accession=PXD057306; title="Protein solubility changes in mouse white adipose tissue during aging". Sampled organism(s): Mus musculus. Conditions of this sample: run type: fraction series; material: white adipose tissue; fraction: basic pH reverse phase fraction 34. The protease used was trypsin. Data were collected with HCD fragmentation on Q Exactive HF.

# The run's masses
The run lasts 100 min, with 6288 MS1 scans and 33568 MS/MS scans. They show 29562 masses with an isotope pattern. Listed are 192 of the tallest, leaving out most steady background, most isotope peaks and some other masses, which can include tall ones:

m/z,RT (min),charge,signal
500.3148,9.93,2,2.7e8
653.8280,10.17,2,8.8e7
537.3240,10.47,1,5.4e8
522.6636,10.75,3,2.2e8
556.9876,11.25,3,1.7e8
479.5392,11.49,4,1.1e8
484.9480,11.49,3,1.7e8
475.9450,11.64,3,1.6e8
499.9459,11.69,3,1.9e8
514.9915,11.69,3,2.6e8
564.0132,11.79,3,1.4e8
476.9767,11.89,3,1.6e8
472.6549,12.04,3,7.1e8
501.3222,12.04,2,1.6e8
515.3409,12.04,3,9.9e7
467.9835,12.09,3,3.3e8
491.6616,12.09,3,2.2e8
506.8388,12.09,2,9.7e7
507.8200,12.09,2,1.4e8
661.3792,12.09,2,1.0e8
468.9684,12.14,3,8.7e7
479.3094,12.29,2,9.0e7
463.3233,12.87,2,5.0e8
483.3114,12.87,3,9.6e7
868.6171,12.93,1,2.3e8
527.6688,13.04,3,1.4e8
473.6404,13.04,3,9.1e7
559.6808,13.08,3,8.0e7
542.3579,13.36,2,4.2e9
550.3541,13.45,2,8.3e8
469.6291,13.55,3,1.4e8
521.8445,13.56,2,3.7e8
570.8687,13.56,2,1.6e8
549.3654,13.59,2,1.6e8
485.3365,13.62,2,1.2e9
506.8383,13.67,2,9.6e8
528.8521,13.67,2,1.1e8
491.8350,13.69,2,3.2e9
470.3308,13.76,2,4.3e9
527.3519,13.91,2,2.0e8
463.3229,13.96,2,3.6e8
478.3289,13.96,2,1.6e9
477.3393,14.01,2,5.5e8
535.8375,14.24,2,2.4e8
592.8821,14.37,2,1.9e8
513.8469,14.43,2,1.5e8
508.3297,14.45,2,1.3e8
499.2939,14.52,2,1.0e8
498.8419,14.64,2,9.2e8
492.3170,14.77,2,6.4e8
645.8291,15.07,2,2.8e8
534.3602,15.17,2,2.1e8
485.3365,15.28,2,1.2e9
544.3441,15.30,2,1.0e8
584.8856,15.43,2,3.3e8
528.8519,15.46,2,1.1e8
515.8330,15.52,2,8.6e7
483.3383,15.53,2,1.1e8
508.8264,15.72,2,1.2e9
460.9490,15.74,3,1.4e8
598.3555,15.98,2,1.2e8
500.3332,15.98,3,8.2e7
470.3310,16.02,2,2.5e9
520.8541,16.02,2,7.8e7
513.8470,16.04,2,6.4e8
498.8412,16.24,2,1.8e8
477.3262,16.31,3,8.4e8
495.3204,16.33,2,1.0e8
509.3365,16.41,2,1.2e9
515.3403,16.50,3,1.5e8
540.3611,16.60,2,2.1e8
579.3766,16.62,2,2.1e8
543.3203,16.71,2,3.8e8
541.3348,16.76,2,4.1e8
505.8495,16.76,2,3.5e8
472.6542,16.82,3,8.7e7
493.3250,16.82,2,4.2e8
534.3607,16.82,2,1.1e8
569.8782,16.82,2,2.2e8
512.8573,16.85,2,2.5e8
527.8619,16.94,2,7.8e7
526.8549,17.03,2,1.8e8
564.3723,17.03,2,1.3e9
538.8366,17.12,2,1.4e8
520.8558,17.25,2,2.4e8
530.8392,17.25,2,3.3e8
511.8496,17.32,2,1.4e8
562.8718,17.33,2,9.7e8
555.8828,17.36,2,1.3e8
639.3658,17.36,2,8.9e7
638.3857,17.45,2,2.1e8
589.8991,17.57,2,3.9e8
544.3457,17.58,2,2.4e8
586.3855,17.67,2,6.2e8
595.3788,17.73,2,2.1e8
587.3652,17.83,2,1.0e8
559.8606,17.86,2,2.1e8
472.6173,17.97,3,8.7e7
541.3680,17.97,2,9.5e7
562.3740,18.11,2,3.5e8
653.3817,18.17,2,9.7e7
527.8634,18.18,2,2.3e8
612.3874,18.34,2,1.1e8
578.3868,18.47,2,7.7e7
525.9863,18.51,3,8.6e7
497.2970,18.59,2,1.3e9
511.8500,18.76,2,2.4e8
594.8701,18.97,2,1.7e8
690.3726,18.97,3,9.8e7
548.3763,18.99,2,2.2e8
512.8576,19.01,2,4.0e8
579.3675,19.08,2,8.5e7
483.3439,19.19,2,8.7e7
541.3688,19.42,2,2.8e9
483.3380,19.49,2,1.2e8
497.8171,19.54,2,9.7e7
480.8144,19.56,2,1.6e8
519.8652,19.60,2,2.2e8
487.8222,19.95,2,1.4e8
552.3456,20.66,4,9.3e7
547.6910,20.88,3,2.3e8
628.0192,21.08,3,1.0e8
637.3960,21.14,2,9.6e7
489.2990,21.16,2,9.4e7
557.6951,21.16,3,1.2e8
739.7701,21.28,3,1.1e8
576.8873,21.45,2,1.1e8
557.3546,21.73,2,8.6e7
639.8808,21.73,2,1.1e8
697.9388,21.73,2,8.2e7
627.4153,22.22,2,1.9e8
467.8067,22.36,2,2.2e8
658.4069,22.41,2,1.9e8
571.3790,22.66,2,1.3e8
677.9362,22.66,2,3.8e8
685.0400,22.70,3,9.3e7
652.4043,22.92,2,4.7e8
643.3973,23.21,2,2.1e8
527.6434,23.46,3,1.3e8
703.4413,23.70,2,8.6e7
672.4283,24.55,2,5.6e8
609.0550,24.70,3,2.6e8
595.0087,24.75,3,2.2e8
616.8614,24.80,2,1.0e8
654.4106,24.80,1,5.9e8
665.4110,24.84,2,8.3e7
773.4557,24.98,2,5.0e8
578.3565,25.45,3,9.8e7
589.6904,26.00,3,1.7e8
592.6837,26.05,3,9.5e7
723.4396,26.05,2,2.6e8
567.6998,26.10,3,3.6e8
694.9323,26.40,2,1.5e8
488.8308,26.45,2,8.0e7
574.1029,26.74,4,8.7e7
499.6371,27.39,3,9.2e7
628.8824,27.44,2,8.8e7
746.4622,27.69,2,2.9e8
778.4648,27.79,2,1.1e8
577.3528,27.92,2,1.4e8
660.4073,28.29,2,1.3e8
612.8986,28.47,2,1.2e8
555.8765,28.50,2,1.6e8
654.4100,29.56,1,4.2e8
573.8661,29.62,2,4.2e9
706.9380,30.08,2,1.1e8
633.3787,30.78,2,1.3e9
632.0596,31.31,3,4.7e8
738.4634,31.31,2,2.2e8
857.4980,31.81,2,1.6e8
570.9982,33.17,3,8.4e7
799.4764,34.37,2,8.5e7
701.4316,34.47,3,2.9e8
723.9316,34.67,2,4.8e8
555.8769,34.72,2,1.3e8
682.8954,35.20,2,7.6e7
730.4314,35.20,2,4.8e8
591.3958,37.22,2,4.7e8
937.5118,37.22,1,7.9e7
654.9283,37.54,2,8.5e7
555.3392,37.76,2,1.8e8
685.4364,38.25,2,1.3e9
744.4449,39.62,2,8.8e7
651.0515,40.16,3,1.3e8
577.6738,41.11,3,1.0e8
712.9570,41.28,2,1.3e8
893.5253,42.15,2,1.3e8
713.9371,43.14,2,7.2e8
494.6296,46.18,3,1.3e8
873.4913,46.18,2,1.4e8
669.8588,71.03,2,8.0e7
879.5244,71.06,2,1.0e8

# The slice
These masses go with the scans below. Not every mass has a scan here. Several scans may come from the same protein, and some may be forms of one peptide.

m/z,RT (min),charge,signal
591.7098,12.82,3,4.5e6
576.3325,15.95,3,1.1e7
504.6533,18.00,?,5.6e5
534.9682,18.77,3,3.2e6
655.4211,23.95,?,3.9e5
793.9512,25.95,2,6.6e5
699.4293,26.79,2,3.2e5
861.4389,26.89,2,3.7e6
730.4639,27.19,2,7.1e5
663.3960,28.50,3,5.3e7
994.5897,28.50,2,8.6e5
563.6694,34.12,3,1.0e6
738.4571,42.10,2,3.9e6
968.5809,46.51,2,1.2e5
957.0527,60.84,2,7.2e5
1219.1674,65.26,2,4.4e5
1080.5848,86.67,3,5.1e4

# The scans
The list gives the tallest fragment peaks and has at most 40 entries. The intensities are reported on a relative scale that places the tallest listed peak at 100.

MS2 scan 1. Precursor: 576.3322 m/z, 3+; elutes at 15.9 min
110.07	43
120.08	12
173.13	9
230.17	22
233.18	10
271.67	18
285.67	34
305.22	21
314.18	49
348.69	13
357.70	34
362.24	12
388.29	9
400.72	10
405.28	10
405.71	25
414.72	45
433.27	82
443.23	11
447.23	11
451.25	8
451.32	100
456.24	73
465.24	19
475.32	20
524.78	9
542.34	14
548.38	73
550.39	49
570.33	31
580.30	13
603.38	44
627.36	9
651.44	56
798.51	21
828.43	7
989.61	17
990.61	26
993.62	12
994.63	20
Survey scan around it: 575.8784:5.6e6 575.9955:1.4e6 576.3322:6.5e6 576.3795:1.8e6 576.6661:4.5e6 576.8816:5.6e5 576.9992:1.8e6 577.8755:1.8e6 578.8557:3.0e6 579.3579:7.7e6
Putative peptide: [TMTpro]-QHGSNTFTVK[TMTpro]
Conf.: firm
Ion assignments: 110.07 imm H, 120.08 imm F, 285.67 b2^2+, 305.22 intact tag, 314.18 b3^2+, 348.69 b4-H2O^2+, 357.70 b4^2+, 405.28 a1, 405.71 b5-H2O^2+, 414.72 b5^2+, 433.27 b1, 451.32 y1, 456.24 b6-H2O^2+, 465.24 b6^2+, 542.34 a2, 550.39 y2, 570.33 b2, 580.30 b8-H2O^2+, 627.36 b3, 651.44 y3, 798.51 y4, 828.43 b5

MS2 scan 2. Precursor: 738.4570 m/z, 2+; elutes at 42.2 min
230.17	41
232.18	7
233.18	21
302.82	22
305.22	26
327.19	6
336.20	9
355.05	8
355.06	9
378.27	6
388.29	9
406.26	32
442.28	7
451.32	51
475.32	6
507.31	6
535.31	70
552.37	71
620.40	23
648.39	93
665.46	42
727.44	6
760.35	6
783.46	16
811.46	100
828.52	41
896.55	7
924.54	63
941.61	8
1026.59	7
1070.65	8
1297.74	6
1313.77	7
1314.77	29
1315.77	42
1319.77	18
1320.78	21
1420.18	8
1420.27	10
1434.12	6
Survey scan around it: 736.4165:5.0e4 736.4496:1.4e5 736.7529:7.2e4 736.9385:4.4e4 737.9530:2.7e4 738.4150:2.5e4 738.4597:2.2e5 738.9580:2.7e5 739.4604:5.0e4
Putative peptide: [TMTpro]-TELYITK[TMTpro]
Conf.: firm
Ion assignments: 305.22 intact tag, 378.27 a1, 406.26 b1, 451.32 y1, 507.31 a2, 535.31 b2, 552.37 y2, 620.40 a3, 648.39 b3, 665.46 y3, 783.46 a4, 811.46 b4, 828.52 y4, 896.55 a5, 924.54 b5, 941.61 y5, 1070.65 y6

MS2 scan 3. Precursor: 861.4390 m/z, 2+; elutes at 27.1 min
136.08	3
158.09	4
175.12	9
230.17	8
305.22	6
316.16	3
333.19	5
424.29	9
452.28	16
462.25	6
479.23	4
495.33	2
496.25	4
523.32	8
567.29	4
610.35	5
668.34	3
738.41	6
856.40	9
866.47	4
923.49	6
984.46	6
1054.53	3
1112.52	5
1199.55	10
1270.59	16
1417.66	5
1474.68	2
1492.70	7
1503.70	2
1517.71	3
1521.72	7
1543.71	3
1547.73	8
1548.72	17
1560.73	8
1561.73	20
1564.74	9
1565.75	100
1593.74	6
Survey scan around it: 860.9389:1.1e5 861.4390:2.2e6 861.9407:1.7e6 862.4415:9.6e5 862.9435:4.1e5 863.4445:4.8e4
Putative peptide: [TMTpro]-FASQQGMTAYGTR
Conf.: firm
Ion assignments: 136.08 imm Y, 158.09 y1-NH3, 175.12 y1, 305.22 intact tag, 316.16 y3-NH3, 333.19 y3, 424.29 a1, 452.28 b1, 479.23 y4-NH3, 495.33 a2, 496.25 y4, 523.32 b2, 567.29 y5, 610.35 b3, 668.34 y6, 738.41 b4, 856.40 y8, 866.47 b5, 923.49 b6, 984.46 y9, 1054.53 b7, 1112.52 y10, 1199.55 y11, 1270.59 y12

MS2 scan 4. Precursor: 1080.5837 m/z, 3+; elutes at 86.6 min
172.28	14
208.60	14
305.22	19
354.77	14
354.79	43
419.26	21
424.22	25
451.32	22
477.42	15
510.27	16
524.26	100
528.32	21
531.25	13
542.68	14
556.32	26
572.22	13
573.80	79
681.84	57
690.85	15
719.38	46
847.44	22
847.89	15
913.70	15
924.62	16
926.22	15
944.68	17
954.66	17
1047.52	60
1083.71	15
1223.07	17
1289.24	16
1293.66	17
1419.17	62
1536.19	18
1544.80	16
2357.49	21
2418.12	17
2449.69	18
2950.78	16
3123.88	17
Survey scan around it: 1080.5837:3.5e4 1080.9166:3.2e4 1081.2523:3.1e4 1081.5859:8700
Putative peptide: [TMTpro]-NHYQAEVFSVNFAESEEAK[TMTpro]K[TMTpro]
Conf.: firm
Ion assignments: 305.22 intact tag, 419.26 b1, 424.22 b4^2+, 451.32 y1, 524.26 b6^2+, 528.32 a2, 556.32 b2, 573.80 b7^2+, 681.84 b9-H2O^2+, 690.85 b9^2+, 719.38 b3, 847.44 b4, 954.66 y3, 1047.52 b6, 1083.71 y4, 1293.66 b8

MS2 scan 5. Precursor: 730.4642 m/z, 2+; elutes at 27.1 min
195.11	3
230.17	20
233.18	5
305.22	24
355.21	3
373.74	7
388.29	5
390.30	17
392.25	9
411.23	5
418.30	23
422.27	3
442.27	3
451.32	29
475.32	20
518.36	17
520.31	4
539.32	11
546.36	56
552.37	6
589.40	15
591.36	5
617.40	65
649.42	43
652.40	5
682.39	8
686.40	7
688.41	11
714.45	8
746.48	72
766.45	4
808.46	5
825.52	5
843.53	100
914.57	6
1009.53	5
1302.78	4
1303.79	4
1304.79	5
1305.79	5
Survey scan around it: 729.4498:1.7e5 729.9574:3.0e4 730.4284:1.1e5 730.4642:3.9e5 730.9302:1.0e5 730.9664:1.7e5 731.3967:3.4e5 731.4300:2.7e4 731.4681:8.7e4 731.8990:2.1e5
Putative peptide: [TMTpro]-LGAAPPPTK[TMTpro]
Conf.: firm
Ion assignments: 195.11 PP internal, 305.22 intact tag, 373.74 y4^2+, 390.30 a1, 418.30 b1, 422.27 y5^2+, 451.32 y1, 475.32 b2, 518.36 a3, 546.36 b3, 552.37 y2, 589.40 a4, 617.40 b4, 649.42 y3, 714.45 b5, 746.48 y4, 825.52 y5-H2O, 843.53 y5, 914.57 y6

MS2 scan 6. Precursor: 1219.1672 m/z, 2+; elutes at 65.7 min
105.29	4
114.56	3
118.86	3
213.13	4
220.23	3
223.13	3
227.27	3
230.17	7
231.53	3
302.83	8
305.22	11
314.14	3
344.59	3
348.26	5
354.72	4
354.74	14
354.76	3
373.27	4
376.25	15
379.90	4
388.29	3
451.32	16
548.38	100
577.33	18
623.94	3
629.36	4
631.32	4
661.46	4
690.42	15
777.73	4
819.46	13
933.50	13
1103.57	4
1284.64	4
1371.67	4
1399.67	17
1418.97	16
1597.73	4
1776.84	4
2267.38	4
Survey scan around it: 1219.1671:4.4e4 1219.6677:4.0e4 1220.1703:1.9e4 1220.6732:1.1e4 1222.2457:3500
Putative peptide: [TMTpro]-ASNLENSTYDLYTIPK[TMTpro]
Conf.: firm
Ion assignments: 305.22 intact tag, 348.26 a1, 376.25 b1, 451.32 y1, 548.38 y2, 577.33 b3, 661.46 y3, 690.42 b4, 819.46 b5, 933.50 b6, 1103.57 b8-H2O, 1284.64 b9, 1371.67 a10, 1399.67 b10

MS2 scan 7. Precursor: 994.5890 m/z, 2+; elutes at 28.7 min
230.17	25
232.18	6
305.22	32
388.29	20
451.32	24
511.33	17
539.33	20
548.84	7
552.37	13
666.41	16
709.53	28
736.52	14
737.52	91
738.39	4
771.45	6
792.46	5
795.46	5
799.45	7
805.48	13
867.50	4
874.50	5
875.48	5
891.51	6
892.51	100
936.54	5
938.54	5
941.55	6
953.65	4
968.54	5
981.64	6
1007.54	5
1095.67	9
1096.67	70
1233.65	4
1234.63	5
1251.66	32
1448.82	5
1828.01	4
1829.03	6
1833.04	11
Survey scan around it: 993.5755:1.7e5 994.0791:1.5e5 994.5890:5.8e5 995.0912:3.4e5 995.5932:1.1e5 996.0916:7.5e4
Putative peptide: [TMTpro]-K[TMTpro]PFDPENTK[TMTpro]
Conf.: firm
Ion assignments: 305.22 intact tag, 451.32 y1, 548.84 b4^2+, 552.37 y2, 666.41 y3, 709.53 a1, 737.52 b1, 795.46 y4, 874.50 y5-H2O, 875.48 y5-NH3, 892.51 y5, 953.65 a3, 981.64 b3, 1007.54 y6, 1096.67 b4, 1233.65 y8-H2O, 1234.63 y8-NH3, 1251.66 y8

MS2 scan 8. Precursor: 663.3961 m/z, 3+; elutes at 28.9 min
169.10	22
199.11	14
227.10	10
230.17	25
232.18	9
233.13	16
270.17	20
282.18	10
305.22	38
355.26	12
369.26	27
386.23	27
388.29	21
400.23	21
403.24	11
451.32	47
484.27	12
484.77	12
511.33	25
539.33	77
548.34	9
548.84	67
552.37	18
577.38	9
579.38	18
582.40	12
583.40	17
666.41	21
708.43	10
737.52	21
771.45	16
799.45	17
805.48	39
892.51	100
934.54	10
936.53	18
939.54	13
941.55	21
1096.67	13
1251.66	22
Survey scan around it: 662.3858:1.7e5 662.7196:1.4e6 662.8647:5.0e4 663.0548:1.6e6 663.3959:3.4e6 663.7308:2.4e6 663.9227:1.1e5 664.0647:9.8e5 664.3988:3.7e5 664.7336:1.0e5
Same neutral mass as scan 7, in a different charge state and at about the same time. Shared peaks include that scan's b1, b4, b4^2+, y1, y2, y3, y5 and y8.
Putative peptide: [TMTpro]-K[TMTpro]PFDPENTK[TMTpro]
Conf.: firm
Ion assignments: 305.22 intact tag, 369.26 b1^2+, 451.32 y1, 548.84 b4^2+, 552.37 y2, 666.41 y3, 737.52 b1, 892.51 y5, 1096.67 b4, 1251.66 y8

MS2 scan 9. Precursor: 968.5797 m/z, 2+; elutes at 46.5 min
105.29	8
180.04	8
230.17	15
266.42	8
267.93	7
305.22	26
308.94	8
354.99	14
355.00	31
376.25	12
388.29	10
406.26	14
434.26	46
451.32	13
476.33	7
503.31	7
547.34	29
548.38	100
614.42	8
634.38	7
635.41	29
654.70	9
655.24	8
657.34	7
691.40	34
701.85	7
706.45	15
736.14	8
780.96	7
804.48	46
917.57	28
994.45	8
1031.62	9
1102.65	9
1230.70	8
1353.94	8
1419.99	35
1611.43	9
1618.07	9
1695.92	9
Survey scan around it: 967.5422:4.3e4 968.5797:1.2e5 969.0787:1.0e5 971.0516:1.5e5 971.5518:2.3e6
Putative peptide: [TMTpro]-EISGIINAQASPK[TMTpro]
Conf.: firm
Ion assignments: 305.22 intact tag, 406.26 a1, 434.26 b1, 451.32 y1, 547.34 b2, 548.38 y2, 634.38 b3, 635.41 y3, 691.40 b4, 706.45 y4, 804.48 b5, 917.57 b6, 1031.62 b7, 1102.65 b8, 1230.70 b9

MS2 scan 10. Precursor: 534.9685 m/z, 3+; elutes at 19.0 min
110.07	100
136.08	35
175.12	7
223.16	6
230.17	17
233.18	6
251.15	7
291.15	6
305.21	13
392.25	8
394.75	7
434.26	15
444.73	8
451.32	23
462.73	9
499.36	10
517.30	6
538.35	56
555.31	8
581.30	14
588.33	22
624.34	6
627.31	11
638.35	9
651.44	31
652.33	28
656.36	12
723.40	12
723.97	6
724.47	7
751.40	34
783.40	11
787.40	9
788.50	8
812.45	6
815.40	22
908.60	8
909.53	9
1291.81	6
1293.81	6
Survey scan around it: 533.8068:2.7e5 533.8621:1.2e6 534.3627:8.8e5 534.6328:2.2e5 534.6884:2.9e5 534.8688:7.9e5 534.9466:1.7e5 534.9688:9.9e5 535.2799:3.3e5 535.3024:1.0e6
Putative peptide: [TMTpro]-EM[Oxidation]AYHLSK[TMTpro]
Conf.: firm
Ion assignments: 110.07 imm H, 136.08 imm Y, 223.16 HL-CO internal, 251.15 HL internal, 305.21 intact tag, 394.75 y4^2+, 434.26 b1, 451.32 y1, 517.30 b2-CH4SO, 538.35 y2, 581.30 b2, 588.33 b3-CH4SO, 624.34 a3, 651.44 y3, 652.33 b3, 751.40 b4-CH4SO, 787.40 a4, 788.50 y4, 815.40 b4

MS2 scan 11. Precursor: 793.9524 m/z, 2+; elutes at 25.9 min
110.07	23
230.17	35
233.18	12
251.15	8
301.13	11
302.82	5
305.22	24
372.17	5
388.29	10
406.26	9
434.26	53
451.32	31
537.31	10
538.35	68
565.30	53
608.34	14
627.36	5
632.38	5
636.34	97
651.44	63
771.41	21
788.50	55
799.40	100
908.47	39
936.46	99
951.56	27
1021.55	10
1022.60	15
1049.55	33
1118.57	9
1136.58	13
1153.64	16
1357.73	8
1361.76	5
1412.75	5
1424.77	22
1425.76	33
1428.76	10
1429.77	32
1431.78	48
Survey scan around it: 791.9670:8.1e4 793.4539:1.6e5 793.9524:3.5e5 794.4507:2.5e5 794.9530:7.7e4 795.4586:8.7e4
Against scan 10, this peptide measures about 15.99 Da lighter. Recurring here: that scan's b1, y1, y2, y3 and y4. Moved by the same mass: scan 10's b2 to 565.30, b3 to 636.34, b4 to 799.40.
Putative peptide: [TMTpro]-EMAYHLSK[TMTpro]
Conf.: firm
Ion assignments: 110.07 imm H, 251.15 HL internal, 301.13 YH internal, 305.22 intact tag, 372.17 AYH internal, 406.26 a1, 434.26 b1, 451.32 y1, 537.31 a2, 538.35 y2, 565.30 b2, 608.34 a3, 636.34 b3, 651.44 y3, 771.41 a4, 788.50 y4, 799.40 b4, 908.47 a5, 936.46 b5, 951.56 y5, 1021.55 a6, 1022.60 y6, 1049.55 b6, 1118.57 b7-H2O, 1136.58 b7, 1153.64 y7

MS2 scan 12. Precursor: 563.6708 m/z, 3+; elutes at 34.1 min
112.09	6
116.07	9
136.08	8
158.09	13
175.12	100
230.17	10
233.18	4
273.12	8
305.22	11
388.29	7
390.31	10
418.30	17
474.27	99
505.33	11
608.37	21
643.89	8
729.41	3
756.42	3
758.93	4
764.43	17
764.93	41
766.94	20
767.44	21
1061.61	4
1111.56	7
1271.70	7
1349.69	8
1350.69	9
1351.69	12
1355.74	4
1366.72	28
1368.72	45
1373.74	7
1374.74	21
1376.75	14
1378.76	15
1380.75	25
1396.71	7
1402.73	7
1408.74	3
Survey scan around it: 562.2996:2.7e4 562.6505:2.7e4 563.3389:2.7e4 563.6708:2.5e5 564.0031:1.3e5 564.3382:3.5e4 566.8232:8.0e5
Putative peptide: [TMTpro]-ISYK[TMTpro]DALDR
Conf.: firm
Ion assignments: 112.09 imm R-NH3, 136.08 imm Y, 158.09 y1-NH3, 175.12 y1, 273.12 y2-NH3, 305.22 intact tag, 390.31 a1, 418.30 b1, 474.27 y4, 505.33 b2, 608.37 b5^2+, 643.89 b6^2+, 1271.70 y8

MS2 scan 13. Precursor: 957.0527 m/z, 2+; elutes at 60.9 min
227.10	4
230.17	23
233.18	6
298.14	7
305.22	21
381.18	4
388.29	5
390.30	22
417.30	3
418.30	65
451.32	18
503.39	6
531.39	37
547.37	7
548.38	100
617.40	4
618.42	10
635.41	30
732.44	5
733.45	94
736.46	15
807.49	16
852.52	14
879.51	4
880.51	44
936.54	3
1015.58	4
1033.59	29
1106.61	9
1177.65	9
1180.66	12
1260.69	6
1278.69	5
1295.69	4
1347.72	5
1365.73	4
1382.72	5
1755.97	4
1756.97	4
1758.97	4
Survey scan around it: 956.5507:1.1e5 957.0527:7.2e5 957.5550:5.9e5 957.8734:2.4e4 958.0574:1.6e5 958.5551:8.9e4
Putative peptide: [TMTpro]-LISDFPEATSPK[TMTpro]
Conf.: firm
Ion assignments: 227.10 PE internal, 298.14 PEA internal, 305.22 intact tag, 390.30 a1, 418.30 b1, 451.32 y1, 503.39 a2, 531.39 b2, 548.38 y2, 617.40 y3-H2O, 618.42 b3, 635.41 y3, 733.45 b4, 736.46 y4, 807.49 y5, 852.52 a5, 880.51 b5, 936.54 y6, 1015.58 y7-H2O, 1033.59 y7, 1106.61 b7, 1177.65 b8, 1180.66 y8, 1260.69 b9-H2O, 1278.69 b9, 1295.69 y9, 1347.72 b10-H2O, 1365.73 b10, 1382.72 y10

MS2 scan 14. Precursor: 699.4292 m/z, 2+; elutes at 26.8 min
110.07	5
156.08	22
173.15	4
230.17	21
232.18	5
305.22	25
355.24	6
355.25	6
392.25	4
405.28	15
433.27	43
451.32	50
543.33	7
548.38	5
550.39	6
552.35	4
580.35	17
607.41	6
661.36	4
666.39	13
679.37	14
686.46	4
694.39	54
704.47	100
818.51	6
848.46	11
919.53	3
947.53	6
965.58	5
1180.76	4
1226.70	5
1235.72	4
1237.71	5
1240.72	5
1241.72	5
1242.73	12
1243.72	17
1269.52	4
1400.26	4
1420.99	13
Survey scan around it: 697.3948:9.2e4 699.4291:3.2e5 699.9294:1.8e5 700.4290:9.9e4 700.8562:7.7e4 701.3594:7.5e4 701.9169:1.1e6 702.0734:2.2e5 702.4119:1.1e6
Putative peptide: [TMTpro]-QFNPGVK[TMTpro]
Conf.: firm
Ion assignments: 305.22 intact tag, 405.28 a1, 433.27 b1, 451.32 y1, 550.39 y2, 552.35 a2, 580.35 b2, 607.41 y3, 666.39 a3, 686.46 y4-H2O, 694.39 b3, 704.47 y4, 818.51 y5, 848.46 b5, 919.53 a6, 947.53 b6, 965.58 y6

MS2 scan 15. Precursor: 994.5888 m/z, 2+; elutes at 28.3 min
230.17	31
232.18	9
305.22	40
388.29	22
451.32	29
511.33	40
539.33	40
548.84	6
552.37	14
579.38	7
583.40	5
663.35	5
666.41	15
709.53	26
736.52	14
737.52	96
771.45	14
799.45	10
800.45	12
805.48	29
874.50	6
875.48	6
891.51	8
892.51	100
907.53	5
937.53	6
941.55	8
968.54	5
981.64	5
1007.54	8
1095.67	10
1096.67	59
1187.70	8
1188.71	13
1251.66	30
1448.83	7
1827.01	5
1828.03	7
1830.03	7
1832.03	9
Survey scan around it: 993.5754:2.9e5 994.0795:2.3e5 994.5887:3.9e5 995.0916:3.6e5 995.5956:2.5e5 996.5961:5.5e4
Same precursor as scan 7 and at about the same time. Recurring here: scan 7's b4, b4^2+, y1, y2, y3, y5, y6 and y8.
Putative peptide: [TMTpro]-K[TMTpro]PFDPENTK[TMTpro]
Conf.: firm
Ion assignments: 305.22 intact tag, 451.32 y1, 548.84 b4^2+, 552.37 y2, 666.41 y3, 709.53 a1, 737.52 b1, 874.50 y5-H2O, 875.48 y5-NH3, 892.51 y5, 981.64 b3, 1007.54 y6, 1096.67 b4, 1251.66 y8

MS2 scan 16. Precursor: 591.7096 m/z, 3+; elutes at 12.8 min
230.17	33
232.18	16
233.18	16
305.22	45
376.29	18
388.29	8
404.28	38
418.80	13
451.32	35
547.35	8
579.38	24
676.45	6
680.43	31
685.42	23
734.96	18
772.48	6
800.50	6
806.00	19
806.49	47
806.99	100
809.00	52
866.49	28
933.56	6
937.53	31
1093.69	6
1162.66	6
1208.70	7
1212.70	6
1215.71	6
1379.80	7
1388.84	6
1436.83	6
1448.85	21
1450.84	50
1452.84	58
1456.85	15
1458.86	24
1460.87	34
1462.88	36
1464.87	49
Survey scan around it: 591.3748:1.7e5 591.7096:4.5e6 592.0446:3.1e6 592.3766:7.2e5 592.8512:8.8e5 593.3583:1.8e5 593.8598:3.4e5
Putative peptide: [TMTpro]-VK[TMTpro]AGETQK[TMTpro]
Conf.: firm
Ion assignments: 305.22 intact tag, 376.29 a1, 404.28 b1, 418.80 b2^2+, 451.32 y1, 547.35 b5^2+, 579.38 y2, 680.43 y3, 685.42 y7^2+, 866.49 y5, 937.53 y6, 1093.69 b5

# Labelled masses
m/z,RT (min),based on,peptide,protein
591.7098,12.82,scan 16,[TMTpro]-VK[TMTpro]AGETQK[TMTpro],Lpl
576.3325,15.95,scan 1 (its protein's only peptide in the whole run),[TMTpro]-QHGSNTFTVK[TMTpro],Bin1 (rests on one peptide)
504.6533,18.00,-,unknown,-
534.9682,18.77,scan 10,[TMTpro]-EM[Oxidation]AYHLSK[TMTpro],Hsd11b1
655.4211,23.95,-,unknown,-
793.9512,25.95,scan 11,[TMTpro]-EMAYHLSK[TMTpro],Hsd11b1
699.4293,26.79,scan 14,[TMTpro]-QFNPGVK[TMTpro],Kng1
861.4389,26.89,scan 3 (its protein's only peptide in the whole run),[TMTpro]-FASQQGMTAYGTR,Cnn1 (rests on one peptide)
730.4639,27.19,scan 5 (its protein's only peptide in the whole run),[TMTpro]-LGAAPPPTK[TMTpro],Vps18 (rests on one peptide)
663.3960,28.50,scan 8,[TMTpro]-K[TMTpro]PFDPENTK[TMTpro],Serpina1e
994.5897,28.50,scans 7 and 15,[TMTpro]-K[TMTpro]PFDPENTK[TMTpro],Serpina1e
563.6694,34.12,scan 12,[TMTpro]-ISYK[TMTpro]DALDR,Plec
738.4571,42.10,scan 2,[TMTpro]-TELYITK[TMTpro],Hsd11b1
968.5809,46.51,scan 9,[TMTpro]-EISGIINAQASPK[TMTpro],Hsd11b1
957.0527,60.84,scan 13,[TMTpro]-LISDFPEATSPK[TMTpro],Kng1
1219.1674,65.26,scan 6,[TMTpro]-ASNLENSTYDLYTIPK[TMTpro],Copa
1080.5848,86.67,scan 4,[TMTpro]-NHYQAEVFSVNFAESEEAK[TMTpro]K[TMTpro],Serpina1e (or a close relative)

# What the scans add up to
- Scans 2, 9, 10 and 11: 3 peptides of 11-beta-hydroxysteroid dehydrogenase 1 (Hsd11b1, P50172). These scans cover residues 49-56, 199-205 and 226-238 of its 292 residues.
- Scans 4, 7, 8 and 15: 2 peptides of Alpha-1-antitrypsin 1-5 (Serpina1e, Q00898). These scans cover residues 154-173 and 214-222 of its 413 residues. 1 of the peptides could also come from a close relative.
- Scans 13 and 14: 2 peptides of Kininogen-1 (Kng1, O08677). These scans cover residues 43-49 and 619-630 of its 661 residues.